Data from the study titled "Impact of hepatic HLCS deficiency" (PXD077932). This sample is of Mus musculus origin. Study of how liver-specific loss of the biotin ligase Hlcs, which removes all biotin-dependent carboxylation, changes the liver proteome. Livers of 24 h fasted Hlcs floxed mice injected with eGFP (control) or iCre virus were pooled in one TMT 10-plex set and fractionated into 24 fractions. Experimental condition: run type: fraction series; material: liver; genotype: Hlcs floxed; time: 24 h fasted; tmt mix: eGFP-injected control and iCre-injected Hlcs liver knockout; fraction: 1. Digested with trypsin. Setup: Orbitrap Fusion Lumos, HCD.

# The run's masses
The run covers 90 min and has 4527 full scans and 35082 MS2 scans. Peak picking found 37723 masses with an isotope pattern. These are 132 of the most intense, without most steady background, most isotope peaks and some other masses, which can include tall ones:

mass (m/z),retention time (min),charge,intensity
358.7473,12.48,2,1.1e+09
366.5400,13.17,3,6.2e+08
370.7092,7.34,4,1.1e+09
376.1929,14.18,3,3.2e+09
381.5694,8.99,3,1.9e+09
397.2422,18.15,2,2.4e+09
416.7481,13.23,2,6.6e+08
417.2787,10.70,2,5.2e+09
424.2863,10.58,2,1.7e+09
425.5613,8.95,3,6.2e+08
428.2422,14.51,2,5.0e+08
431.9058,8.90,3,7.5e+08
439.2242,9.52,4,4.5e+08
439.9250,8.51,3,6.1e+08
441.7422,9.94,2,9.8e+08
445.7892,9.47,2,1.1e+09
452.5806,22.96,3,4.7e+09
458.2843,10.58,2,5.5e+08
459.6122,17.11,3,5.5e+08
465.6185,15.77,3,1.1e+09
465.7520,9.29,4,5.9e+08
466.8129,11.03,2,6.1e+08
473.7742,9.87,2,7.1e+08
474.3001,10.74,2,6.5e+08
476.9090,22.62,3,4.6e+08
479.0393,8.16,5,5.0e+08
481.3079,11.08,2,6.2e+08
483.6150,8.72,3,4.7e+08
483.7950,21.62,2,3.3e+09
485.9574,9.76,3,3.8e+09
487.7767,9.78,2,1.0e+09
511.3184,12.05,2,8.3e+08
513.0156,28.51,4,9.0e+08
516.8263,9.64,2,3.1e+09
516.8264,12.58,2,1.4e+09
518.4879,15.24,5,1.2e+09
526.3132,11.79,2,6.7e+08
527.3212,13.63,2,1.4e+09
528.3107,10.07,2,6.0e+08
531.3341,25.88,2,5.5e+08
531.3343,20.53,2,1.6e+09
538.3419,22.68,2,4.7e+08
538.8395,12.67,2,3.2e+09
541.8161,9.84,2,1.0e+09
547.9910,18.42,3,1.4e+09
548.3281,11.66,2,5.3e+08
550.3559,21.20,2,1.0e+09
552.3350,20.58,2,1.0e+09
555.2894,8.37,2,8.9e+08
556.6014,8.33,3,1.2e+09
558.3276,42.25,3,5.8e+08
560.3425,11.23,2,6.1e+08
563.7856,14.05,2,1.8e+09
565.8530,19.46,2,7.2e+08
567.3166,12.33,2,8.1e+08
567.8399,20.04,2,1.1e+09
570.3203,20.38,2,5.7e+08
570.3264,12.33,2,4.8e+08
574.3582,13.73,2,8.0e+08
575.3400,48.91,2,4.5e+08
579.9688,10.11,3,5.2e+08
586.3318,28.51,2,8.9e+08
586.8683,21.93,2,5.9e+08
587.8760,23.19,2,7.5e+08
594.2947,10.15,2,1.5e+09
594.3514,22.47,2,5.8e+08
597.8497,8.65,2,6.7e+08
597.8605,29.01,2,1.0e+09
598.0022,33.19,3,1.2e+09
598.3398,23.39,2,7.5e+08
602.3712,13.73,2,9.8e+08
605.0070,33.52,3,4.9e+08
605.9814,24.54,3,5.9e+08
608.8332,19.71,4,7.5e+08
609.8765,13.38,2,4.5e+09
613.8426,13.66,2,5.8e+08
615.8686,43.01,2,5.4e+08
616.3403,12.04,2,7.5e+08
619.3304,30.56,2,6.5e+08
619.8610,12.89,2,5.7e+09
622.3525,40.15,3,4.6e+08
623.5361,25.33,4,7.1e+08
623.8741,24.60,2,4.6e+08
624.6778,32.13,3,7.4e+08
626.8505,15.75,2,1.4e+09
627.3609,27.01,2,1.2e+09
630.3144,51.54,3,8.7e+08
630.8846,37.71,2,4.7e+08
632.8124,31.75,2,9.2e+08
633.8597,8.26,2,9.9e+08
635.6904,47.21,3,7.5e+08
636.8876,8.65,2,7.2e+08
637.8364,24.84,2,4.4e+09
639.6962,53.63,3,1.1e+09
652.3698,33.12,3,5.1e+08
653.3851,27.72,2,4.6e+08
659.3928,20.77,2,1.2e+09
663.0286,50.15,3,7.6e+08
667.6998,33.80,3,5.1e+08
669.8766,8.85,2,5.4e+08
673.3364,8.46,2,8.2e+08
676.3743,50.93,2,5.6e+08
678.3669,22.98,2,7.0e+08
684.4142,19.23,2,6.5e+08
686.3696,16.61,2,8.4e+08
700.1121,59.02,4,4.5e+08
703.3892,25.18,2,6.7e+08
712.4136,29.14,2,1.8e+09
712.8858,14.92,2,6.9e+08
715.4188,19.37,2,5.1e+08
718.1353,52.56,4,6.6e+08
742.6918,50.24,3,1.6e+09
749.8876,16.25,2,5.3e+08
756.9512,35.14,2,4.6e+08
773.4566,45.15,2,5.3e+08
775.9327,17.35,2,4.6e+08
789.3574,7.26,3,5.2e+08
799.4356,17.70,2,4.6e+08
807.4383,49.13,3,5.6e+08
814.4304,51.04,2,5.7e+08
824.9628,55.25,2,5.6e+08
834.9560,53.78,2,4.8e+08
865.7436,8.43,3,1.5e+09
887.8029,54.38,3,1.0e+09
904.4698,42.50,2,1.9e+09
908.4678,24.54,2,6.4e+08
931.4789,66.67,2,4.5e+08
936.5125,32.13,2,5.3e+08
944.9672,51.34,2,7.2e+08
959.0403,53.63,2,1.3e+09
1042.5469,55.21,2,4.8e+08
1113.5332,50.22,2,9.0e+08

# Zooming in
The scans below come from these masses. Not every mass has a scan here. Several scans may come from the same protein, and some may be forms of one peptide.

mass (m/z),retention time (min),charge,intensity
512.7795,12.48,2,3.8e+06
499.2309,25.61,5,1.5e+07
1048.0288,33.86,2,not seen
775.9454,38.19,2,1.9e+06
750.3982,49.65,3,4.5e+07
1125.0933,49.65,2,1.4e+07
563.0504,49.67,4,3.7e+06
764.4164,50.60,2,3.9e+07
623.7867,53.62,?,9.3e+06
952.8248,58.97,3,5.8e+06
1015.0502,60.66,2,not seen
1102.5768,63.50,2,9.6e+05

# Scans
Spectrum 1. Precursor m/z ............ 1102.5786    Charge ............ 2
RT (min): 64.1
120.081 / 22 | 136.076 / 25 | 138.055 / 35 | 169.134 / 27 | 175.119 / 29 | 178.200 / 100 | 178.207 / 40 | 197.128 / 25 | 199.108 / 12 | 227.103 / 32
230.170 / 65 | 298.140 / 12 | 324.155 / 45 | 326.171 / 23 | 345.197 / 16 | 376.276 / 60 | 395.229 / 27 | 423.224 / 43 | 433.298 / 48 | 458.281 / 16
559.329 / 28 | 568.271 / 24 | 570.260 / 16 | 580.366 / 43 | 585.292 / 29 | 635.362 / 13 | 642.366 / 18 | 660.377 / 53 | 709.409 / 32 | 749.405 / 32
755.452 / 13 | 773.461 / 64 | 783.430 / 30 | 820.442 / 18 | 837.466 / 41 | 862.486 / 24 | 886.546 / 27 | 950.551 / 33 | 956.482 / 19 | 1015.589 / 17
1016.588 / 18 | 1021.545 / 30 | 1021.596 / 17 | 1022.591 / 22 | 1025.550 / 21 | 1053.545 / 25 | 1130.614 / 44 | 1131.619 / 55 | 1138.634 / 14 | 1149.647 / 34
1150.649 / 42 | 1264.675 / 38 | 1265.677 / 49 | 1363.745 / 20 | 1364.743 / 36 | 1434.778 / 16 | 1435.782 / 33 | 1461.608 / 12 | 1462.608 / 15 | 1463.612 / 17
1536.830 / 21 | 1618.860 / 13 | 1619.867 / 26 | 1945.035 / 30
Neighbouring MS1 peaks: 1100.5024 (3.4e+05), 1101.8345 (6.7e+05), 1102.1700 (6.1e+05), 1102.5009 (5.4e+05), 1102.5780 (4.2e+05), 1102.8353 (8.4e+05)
Putative peptide: VPPEVM[Oxidation]TAVDQALQEFGK[TMT6plex], 99%
Protein: Peroxisomal 2,4-dienoyl-CoA reductase [(3E)-enoyl-CoA-producing] (Decr2, Q9WV68)
Fragment matches: 120.08 Imm-F; 169.13 a2; 197.13 b2; 230.17 tag ion; 324.16 PPE internal; 326.17 PEV internal; 376.28 y1; 395.23 a4; 423.22 b4; 433.30 y2; 570.26 PPEVM[Oxidation] internal; 580.37 y3; 709.41 y4; 820.44 y5-NH3; 837.47 y5; 950.55 y6; 1021.60 y7; 1149.65 y8; 1150.65 y8+i; 1264.68 y9; 1265.68 y9+i; 1363.75 y10; 1434.78 y11; 1618.86 y13-CH4SO

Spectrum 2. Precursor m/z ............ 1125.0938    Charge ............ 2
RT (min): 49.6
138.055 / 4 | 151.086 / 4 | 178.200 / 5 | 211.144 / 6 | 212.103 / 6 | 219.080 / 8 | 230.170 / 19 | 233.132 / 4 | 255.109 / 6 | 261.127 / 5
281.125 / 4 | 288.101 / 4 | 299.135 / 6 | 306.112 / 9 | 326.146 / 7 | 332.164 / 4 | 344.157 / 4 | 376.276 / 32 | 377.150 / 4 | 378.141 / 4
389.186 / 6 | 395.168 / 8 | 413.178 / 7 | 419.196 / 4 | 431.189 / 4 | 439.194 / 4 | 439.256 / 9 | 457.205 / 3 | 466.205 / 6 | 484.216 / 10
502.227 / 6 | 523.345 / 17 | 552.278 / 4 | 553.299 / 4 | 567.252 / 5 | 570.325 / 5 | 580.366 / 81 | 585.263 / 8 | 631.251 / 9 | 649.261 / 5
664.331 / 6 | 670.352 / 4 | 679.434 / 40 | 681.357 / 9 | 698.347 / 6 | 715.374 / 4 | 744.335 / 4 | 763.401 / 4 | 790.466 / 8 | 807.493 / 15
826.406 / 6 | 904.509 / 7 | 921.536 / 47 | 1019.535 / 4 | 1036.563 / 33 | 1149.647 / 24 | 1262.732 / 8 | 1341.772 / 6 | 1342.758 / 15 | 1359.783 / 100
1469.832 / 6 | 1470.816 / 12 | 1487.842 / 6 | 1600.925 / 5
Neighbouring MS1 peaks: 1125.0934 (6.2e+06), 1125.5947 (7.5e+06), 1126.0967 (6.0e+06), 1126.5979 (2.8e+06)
Putative peptide: AGGSASAM[Oxidation]LQPLLDNQVGFK[TMT6plex], 99%
Protein: Proteasome subunit beta type-1 (Psmb1, O09061)
Fragment matches: 211.14 PL internal; 219.08 AM[Oxidation] internal; 230.17 tag ion; 233.13 M[Oxidation]L-CO internal; 255.11 b4-H2O; 261.13 M[Oxidation]L internal; 288.10 SAM[Oxidation]-H2O internal; 306.11 SAM[Oxidation] internal; 326.15 b5-H2O; 332.16 AM[Oxidation]L internal; 344.16 b5; 376.28 y1; 377.15 ASAM[Oxidation] internal; 389.19 M[Oxidation]LQ internal; 413.18 b6-H2O; 419.20 SAM[Oxidation]L internal; 431.19 b6; 439.26 PLLD internal; 457.21 DNQV internal; 484.22 b7-H2O; 502.23 b7; 523.35 y2; 553.30 PLLDN internal; 580.37 y3; 585.26 b8-CH4SO; 631.25 b8-H2O; 649.26 b8; 679.43 y4; 681.36 PLLDNQ internal; 698.35 b9-CH4SO; 744.34 b9-H2O; 790.47 y5-NH3; 807.49 y5; 826.41 b10-CH4SO; 904.51 y6-NH3; 921.54 y6; 1019.54 y7-NH3; 1036.56 y7; 1149.65 y8; 1262.73 y9; 1341.77 y10-H2O; 1342.76 y10-NH3; 1359.78 y10; 1469.83 y11-H2O; 1470.82 y11-NH3; 1487.84 y11; 1600.93 y12

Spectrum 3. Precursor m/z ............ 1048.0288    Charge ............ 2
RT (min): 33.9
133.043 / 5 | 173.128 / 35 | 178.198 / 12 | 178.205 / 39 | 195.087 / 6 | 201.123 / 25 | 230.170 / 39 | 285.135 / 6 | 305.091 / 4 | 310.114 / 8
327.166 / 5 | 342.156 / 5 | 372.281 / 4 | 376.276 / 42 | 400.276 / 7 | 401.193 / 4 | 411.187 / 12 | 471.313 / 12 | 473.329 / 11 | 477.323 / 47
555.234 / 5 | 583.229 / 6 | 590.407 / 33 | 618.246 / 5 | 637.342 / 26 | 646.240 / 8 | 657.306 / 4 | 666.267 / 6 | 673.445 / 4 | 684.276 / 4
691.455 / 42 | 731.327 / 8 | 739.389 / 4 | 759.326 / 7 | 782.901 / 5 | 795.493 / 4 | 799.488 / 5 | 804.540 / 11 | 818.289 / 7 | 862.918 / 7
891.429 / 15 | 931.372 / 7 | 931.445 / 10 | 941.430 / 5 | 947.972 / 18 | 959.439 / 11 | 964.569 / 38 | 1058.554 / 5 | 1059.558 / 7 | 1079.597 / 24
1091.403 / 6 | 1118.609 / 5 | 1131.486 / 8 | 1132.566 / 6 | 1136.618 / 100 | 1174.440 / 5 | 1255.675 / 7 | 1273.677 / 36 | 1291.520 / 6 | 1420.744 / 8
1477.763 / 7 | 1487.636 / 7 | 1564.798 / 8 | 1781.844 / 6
Putative peptide: TVIGC[Carbamidomethyl]SGFHGDC[Carbamidomethyl]LTLTK[TMT6plex], 99%
Protein: Proteasome subunit beta type-1 (Psmb1, O09061)
Fragment matches: 133.04 Imm-C(cam); 173.13 a2; 195.09 HG internal; 201.12 b2; 230.17 tag ion; 285.14 FH internal; 305.09 GC[Carbamidomethyl]S internal; 310.11 HGD internal; 342.16 GFH internal; 376.28 y1; 477.32 y2; 590.41 y3; 637.34 y9(2+); 657.31 b7-H2O; 673.45 y4-H2O; 691.46 y4; 739.39 y11(2+); 782.90 y12(2+); 804.54 y5; 862.92 y13(2+); 891.43 y14(2+); 931.45 a9; 941.43 b9-H2O; 947.97 y15(2+); 959.44 b9; 964.57 y6; 1079.60 y7; 1118.61 y8-H2O; 1131.49 b11; 1136.62 y8; 1255.68 y9-H2O; 1273.68 y9; 1291.52 b12; 1420.74 y10; 1477.76 y11; 1487.64 b14-H2O; 1564.80 y12; 1781.84 y14

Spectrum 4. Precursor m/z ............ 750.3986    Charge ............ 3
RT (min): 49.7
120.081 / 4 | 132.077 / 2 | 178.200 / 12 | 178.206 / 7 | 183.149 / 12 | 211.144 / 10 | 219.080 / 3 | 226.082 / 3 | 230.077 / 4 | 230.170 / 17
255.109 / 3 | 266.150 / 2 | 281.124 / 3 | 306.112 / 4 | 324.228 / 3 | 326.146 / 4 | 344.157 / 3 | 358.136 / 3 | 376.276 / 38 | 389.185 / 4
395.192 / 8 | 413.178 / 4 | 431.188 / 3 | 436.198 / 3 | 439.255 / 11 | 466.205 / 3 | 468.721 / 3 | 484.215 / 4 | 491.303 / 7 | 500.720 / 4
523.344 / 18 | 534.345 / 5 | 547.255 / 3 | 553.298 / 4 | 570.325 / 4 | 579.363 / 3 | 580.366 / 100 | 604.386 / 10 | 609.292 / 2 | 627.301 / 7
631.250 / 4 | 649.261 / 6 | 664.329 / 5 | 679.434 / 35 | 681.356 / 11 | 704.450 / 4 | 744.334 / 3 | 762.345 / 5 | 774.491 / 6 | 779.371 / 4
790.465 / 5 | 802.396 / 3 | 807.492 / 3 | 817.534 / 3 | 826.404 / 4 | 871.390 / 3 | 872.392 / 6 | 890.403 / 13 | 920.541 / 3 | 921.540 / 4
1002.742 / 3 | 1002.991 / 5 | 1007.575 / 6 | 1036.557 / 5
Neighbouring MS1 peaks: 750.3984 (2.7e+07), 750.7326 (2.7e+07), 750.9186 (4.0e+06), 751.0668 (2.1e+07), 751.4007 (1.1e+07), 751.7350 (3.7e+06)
Same neutral mass as scan 2, at another charge and at about the same time. Recurring here: that scan's b8, y1, y2, y3, y4, y5, y6 and y7.
Putative peptide: AGGSASAM[Oxidation]LQPLLDNQVGFK[TMT6plex], 99%
Protein: Proteasome subunit beta type-1 (Psmb1, O09061)
Fragment matches: 120.08 Imm-F; 183.15 PL-CO internal; 211.14 PL internal; 219.08 AM[Oxidation] internal; 230.08 DN internal; 230.17 tag ion; 255.11 b4-H2O; 306.11 SAM[Oxidation] internal; 324.23 PLL internal; 326.15 b5-H2O; 344.16 b5; 358.14 DNQ internal; 376.28 y1; 389.19 M[Oxidation]LQ internal; 413.18 b6-H2O; 431.19 b6; 439.26 PLLD internal; 484.22 b7-H2O; 523.34 y2; 553.30 PLLDN internal; 580.37 y3; 631.25 b8-H2O; 649.26 b8; 679.43 y4; 681.36 PLLDNQ internal; 744.33 b9-H2O; 762.35 b9; 790.47 y5-NH3; 807.49 y5; 826.40 b10-CH4SO; 872.39 b10-H2O; 890.40 b10; 921.54 y6; 1036.56 y7

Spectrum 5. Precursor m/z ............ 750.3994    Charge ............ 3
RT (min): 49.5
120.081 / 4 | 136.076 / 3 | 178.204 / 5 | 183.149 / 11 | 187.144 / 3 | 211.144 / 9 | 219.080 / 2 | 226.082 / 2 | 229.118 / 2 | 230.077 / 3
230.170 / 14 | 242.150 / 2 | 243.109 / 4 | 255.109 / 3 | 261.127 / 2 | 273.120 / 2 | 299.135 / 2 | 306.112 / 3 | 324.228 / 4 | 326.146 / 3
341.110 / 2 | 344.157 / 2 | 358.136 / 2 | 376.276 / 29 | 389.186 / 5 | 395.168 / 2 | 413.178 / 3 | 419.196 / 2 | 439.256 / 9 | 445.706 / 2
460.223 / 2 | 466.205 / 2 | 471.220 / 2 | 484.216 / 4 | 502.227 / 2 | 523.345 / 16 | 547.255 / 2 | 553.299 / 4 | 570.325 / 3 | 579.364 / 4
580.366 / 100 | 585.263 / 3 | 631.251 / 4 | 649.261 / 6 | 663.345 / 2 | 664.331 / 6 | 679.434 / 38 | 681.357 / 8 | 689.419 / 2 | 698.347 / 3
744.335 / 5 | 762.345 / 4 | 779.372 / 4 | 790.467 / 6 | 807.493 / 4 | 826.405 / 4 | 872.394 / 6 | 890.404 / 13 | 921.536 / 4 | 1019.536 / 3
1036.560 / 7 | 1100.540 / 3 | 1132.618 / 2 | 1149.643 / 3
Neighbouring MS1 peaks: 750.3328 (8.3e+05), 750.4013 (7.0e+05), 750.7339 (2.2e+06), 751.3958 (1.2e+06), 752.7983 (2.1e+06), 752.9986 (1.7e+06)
Same precursor as scan 4 and at about the same time. The peaks in common include that scan's b10, y1, y2, y3, y4, y5, y6 and y7.
Putative peptide: AGGSASAM[Oxidation]LQPLLDNQVGFK[TMT6plex], 99%
Protein: Proteasome subunit beta type-1 (Psmb1, O09061)
Fragment matches: 120.08 Imm-F; 183.15 PL-CO internal; 211.14 PL internal; 219.08 AM[Oxidation] internal; 229.12 LD internal; 230.08 DN internal; 230.17 tag ion; 242.15 LQ internal; 243.11 NQ internal; 255.11 b4-H2O; 261.13 M[Oxidation]L internal; 273.12 b4; 306.11 SAM[Oxidation] internal; 324.23 PLL internal; 326.15 b5-H2O; 344.16 b5; 358.14 DNQ internal; 376.28 y1; 389.19 M[Oxidation]LQ internal; 413.18 b6-H2O; 419.20 SAM[Oxidation]L internal; 439.26 PLLD internal; 460.22 AM[Oxidation]LQ internal; 471.22 LDNQ internal; 484.22 b7-H2O; 502.23 b7; 523.35 y2; 553.30 PLLDN internal; 580.37 y3; 585.26 b8-CH4SO; 631.25 b8-H2O; 649.26 b8; 679.43 y4; 681.36 PLLDNQ internal; 698.35 b9-CH4SO; 744.34 b9-H2O; 762.35 b9; 790.47 y5-NH3; 807.49 y5; 826.41 b10-CH4SO; 872.39 b10-H2O; 890.40 b10; 921.54 y6; 1019.54 y7-NH3; 1036.56 y7; 1100.54 b12; 1132.62 y8-NH3; 1149.64 y8

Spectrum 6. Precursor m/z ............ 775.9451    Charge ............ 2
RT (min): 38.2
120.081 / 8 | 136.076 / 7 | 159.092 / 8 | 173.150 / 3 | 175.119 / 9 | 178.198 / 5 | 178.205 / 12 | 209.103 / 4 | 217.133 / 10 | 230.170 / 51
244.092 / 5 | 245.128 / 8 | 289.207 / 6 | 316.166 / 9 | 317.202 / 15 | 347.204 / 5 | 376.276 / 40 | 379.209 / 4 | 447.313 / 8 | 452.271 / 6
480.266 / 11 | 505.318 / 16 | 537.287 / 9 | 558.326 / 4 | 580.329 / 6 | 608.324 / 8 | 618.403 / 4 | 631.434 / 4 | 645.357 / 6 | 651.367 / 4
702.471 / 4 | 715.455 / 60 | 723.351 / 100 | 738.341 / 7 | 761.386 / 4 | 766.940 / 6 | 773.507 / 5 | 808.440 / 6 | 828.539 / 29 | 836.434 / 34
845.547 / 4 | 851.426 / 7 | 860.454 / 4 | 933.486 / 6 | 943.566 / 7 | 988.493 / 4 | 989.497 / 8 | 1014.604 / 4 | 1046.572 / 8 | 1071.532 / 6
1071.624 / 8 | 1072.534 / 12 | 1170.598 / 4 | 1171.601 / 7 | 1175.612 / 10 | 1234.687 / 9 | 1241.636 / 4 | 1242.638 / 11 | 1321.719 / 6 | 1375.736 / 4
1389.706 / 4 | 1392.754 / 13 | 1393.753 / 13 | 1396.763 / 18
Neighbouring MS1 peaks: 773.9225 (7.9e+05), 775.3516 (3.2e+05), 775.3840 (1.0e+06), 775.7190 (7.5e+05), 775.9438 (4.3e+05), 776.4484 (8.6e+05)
Putative peptide: [TMT6plex]-SYGADLPLEK[TMT6plex], 99%
Protein: Peroxisomal acyl-coenzyme A oxidase 3 (Acox3, Q9EPL9)
Fragment matches: 136.08 Imm-Y; 230.17 tag ion; 244.09 GAD internal; 289.21 a1; 317.20 b1; 376.28 y1; 452.27 a2; 480.27 b2; 505.32 y2; 537.29 b3; 580.33 a4; 608.32 b4; 618.40 y3; 715.46 y4; 723.35 b5; 766.94 p-H2O(2+); 808.44 a6; 828.54 y5; 836.43 b6; 933.49 b7; 943.57 y6; 1014.60 y7; 1046.57 b8; 1071.62 y8; 1175.61 b9; 1234.69 y9

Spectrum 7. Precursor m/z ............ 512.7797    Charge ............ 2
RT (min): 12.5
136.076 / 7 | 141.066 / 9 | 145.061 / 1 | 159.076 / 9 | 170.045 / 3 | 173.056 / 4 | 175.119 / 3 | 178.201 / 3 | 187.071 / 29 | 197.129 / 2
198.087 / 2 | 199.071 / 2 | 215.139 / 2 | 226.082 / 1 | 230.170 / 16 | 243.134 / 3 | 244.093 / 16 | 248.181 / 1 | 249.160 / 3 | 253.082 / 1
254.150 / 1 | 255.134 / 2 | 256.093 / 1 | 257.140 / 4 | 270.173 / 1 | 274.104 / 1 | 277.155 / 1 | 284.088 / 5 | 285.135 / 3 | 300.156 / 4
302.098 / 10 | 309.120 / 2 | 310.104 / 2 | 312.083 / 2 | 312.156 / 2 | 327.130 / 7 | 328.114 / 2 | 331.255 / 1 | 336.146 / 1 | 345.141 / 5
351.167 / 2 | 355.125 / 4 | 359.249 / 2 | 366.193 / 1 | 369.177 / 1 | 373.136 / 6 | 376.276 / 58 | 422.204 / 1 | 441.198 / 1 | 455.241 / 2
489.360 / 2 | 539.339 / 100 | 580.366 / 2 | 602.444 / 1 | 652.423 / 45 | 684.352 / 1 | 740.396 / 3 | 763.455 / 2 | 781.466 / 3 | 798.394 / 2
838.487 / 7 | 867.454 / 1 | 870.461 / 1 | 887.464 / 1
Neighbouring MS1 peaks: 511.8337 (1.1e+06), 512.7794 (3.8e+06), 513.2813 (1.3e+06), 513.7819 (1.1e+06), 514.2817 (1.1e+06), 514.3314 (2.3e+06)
Putative peptide: ADGELYK[TMT6plex], 98%
Protein: Peroxisomal acyl-coenzyme A oxidase 3 (Acox3, Q9EPL9)
Fragment matches: 136.08 Imm-Y; 145.06 DG-CO internal; 159.08 a2; 173.06 DG internal; 187.07 b2; 215.14 EL-CO internal; 226.08 b3-H2O; 230.17 tag ion; 243.13 EL internal; 244.09 b3; 249.16 LY-CO internal; 277.16 LY internal; 284.09 DGE-H2O internal; 300.16 GEL internal; 302.10 DGE internal; 345.14 a4; 355.13 b4-H2O; 359.25 y1-NH3; 373.14 b4; 376.28 y1; 539.34 y2; 652.42 y3; 763.46 y4-H2O; 781.47 y4; 838.49 y5

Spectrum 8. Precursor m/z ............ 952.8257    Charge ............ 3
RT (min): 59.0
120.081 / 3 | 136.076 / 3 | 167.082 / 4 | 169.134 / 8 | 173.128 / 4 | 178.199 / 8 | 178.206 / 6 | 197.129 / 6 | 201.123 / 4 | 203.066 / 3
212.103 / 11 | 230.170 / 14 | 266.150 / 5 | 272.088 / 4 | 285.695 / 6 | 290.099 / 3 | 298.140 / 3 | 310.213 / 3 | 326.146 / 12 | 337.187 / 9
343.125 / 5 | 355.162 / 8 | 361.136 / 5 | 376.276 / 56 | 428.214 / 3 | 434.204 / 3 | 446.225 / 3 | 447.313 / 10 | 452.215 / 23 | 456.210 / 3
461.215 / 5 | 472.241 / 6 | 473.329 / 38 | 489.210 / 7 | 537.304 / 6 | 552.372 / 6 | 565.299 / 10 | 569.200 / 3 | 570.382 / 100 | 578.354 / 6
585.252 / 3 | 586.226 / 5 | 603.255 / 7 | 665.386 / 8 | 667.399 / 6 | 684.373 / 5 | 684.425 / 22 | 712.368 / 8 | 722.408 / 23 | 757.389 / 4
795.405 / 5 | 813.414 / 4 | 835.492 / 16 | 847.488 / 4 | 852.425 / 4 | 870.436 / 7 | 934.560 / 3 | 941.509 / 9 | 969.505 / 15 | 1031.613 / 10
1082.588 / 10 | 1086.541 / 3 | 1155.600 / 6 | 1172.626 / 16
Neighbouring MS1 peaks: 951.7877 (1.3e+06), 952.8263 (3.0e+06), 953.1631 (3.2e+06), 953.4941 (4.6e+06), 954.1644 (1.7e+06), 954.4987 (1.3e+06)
Putative peptide: ASDSLEPPAADLFTGVLPNNYNPPK[TMT6plex], 90%
Protein: Lysosomal alpha-mannosidase (Man2b1, O09159)
Fragment matches: 120.08 Imm-F; 136.08 Imm-Y; 173.13 SL-CO internal; 201.12 SL internal; 203.07 SD internal; 212.10 PN internal; 230.17 tag ion; 266.15 PPA internal; 272.09 SDS-H2O internal; 285.70 y3(2+); 290.10 SDS internal; 310.21 VLP internal; 326.15 PNN internal; 337.19 PPAA internal; 343.13 b4-H2O; 355.16 PAAD internal; 361.14 b4; 376.28 y1; 452.22 PPAAD internal; 456.21 b5-H2O; 473.33 y2; 489.21 PNNY internal; 552.37 y3-H2O; 565.30 PPAADL internal; 570.38 y3; 585.25 b6-H2O; 603.26 PNNYN internal; 667.40 y4-NH3; 684.43 y4; 847.49 y5; 1155.60 y8-NH3; 1172.63 y8

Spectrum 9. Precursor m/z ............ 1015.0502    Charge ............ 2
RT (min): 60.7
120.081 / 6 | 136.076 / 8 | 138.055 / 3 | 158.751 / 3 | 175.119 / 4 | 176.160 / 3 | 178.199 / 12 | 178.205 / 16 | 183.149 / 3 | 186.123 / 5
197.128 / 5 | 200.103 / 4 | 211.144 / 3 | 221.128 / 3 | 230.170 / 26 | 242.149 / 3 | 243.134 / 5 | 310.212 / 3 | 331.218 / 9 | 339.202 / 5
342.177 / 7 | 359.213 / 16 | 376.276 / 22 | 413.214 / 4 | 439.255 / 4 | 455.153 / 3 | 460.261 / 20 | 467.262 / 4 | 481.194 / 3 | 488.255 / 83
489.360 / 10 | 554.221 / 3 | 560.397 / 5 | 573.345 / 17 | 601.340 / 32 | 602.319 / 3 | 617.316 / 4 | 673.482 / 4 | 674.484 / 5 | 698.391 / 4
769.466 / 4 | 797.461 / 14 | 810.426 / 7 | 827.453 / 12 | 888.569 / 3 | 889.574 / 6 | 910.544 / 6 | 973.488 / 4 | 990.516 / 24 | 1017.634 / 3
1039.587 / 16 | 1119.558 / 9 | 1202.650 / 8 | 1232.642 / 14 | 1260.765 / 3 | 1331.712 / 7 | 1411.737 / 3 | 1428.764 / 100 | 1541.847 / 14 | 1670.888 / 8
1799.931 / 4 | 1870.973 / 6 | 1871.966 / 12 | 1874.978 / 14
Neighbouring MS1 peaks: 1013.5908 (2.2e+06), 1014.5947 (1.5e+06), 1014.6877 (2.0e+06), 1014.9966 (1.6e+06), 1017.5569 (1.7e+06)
Putative peptide: [TMT6plex]-EEIPVLEYPLQQWR, 99%
Protein: Peroxisomal acyl-coenzyme A oxidase 3 (Acox3, Q9EPL9)
Fragment matches: 136.08 Imm-Y; 175.12 y1; 183.15 IP-CO internal; 197.13 PV internal; 211.14 IP internal; 230.17 tag ion; 242.15 LQ internal; 243.13 EI internal; 310.21 IPV internal; 331.22 a1; 339.20 PLQ internal; 359.21 b1; 439.26 EIPV internal; 460.26 a2; 467.26 PLQQ internal; 488.26 b2; 573.35 a3; 601.34 b3; 602.32 PVLEY internal; 617.32 y4; 698.39 b4; 769.47 a5; 797.46 b5; 810.43 y6-NH3; 827.45 y6; 910.54 b6; 973.49 y7-NH3; 990.52 y7; 1039.59 b7; 1119.56 y8; 1202.65 b8; 1232.64 y9; 1331.71 y10; 1411.74 y11-NH3; 1428.76 y11; 1541.85 y12; 1670.89 y13

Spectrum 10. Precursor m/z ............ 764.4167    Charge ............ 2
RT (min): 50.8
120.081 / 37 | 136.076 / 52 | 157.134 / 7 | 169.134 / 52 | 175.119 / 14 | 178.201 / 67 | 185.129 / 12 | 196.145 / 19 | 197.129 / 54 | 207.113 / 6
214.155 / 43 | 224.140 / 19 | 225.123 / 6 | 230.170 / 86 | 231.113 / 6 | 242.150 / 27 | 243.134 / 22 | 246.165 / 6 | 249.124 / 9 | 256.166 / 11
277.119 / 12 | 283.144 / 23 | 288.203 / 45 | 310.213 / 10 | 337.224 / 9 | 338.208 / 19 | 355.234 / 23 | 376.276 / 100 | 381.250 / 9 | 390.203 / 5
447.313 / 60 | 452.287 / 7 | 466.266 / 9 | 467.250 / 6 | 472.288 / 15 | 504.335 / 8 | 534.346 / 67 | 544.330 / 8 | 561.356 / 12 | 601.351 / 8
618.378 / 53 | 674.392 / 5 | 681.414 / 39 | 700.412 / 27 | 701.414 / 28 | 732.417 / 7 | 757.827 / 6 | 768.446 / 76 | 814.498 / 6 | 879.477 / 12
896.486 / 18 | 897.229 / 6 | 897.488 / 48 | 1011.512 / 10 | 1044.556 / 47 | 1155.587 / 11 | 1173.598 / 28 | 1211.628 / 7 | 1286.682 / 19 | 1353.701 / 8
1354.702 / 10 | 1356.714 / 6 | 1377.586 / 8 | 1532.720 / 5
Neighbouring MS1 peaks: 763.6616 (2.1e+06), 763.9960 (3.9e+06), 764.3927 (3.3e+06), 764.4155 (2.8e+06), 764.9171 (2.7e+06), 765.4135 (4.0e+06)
Putative peptide: QLLEFESFSAK[TMT6plex], 99%
Protein: Peroxisomal 2,4-dienoyl-CoA reductase [(3E)-enoyl-CoA-producing] (Decr2, Q9WV68)
Fragment matches: 120.08 Imm-F; 214.16 a2; 224.14 b2-H2O; 225.12 b2-NH3; 230.17 tag ion; 242.15 b2; 243.13 LE internal; 249.12 EF-CO internal; 277.12 EF internal; 337.22 b3-H2O; 338.21 b3-NH3; 355.23 b3; 376.28 y1; 390.20 LEF internal; 447.31 y2; 466.27 b4-H2O; 467.25 b4-NH3; 534.35 y3; 681.41 y4; 768.45 y5; 879.48 y6-H2O; 897.49 y6; 1044.56 y7; 1155.59 y8-H2O; 1173.60 y8; 1286.68 y9

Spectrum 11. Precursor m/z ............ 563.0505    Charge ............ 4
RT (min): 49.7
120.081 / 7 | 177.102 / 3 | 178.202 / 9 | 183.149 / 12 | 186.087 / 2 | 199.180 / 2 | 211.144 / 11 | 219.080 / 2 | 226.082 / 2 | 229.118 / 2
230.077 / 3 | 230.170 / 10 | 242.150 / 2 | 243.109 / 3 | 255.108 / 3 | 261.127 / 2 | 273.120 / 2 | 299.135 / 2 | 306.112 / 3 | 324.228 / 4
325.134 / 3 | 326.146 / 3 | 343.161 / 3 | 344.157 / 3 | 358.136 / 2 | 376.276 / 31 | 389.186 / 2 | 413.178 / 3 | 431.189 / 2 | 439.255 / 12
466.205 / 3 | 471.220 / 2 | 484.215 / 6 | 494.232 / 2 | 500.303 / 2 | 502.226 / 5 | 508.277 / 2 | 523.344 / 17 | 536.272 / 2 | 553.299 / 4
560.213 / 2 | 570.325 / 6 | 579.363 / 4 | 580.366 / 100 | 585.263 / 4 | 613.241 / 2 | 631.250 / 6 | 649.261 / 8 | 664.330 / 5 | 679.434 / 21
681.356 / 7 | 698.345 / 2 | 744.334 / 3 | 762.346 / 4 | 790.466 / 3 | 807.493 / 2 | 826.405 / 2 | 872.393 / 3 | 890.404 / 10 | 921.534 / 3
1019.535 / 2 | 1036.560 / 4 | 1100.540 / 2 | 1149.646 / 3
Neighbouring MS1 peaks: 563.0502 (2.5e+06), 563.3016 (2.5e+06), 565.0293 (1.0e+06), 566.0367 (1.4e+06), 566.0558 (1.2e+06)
The same neutral mass as scan 2, in a different charge state and at about the same time. Shared peaks include scan 2's y1, y2, y3, y4, y5, y6, y7 and y8.
Putative peptide: AGGSASAM[Oxidation]LQPLLDNQVGFK[TMT6plex], 99%
Protein: Proteasome subunit beta type-1 (Psmb1, O09061)
Fragment matches: 120.08 Imm-F; 183.15 PL-CO internal; 186.09 b3; 211.14 PL internal; 219.08 AM[Oxidation] internal; 229.12 LD internal; 230.08 DN internal; 230.17 tag ion; 242.15 LQ internal; 243.11 NQ internal; 255.11 b4-H2O; 261.13 M[Oxidation]L internal; 273.12 b4; 306.11 SAM[Oxidation] internal; 324.23 PLL internal; 326.15 b5-H2O; 343.16 LDN internal; 344.16 b5; 358.14 DNQ internal; 376.28 y1; 389.19 M[Oxidation]LQ internal; 413.18 b6-H2O; 431.19 b6; 439.26 PLLD internal; 471.22 LDNQ internal; 484.22 b7-H2O; 502.23 b7; 523.34 y2; 553.30 PLLDN internal; 580.37 y3; 585.26 b8-CH4SO; 631.25 b8-H2O; 649.26 b8; 679.43 y4; 681.36 PLLDNQ internal; 698.35 b9-CH4SO; 744.33 b9-H2O; 762.35 b9; 790.47 y5-NH3; 807.49 y5; 826.41 b10-CH4SO; 872.39 b10-H2O; 890.40 b10; 921.53 y6; 1019.54 y7-NH3; 1036.56 y7; 1100.54 b12; 1149.65 y8

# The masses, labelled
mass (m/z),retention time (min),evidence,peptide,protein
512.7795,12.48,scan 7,ADGELYK[TMT6plex],Acox3
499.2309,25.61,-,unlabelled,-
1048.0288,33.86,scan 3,TVIGC[Carbamidomethyl]SGFHGDC[Carbamidomethyl]LTLTK[TMT6plex],Psmb1
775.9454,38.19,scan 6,[TMT6plex]-SYGADLPLEK[TMT6plex],Acox3
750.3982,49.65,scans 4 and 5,AGGSASAM[Oxidation]LQPLLDNQVGFK[TMT6plex],Psmb1
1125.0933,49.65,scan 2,AGGSASAM[Oxidation]LQPLLDNQVGFK[TMT6plex],Psmb1
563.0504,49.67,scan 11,AGGSASAM[Oxidation]LQPLLDNQVGFK[TMT6plex],Psmb1
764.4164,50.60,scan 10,QLLEFESFSAK[TMT6plex],Decr2
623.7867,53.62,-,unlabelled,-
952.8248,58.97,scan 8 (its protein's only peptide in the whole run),ASDSLEPPAADLFTGVLPNNYNPPK[TMT6plex],Man2b1 (rests on one peptide)
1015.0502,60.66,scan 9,[TMT6plex]-EEIPVLEYPLQQWR,Acox3
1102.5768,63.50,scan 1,VPPEVM[Oxidation]TAVDQALQEFGK[TMT6plex],Decr2

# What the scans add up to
- Scans 1 and 10: 2 peptides of Peroxisomal 2,4-dienoyl-CoA reductase [(3E)-enoyl-CoA-producing] (Decr2, Q9WV68). These scans cover residues 89-106 and 281-291 of its 292 residues.
- Scans 2, 3, 4, 5 and 11: 2 peptides of Proteasome subunit beta type-1 (Psmb1, O09061). These scans cover residues 77-93 and 164-183 of its 240 residues.
- Scans 6, 7 and 9: 3 peptides of Peroxisomal acyl-coenzyme A oxidase 3 (Acox3, Q9EPL9). These scans cover residues 64-73, 342-355 and 658-664 of its 700 residues.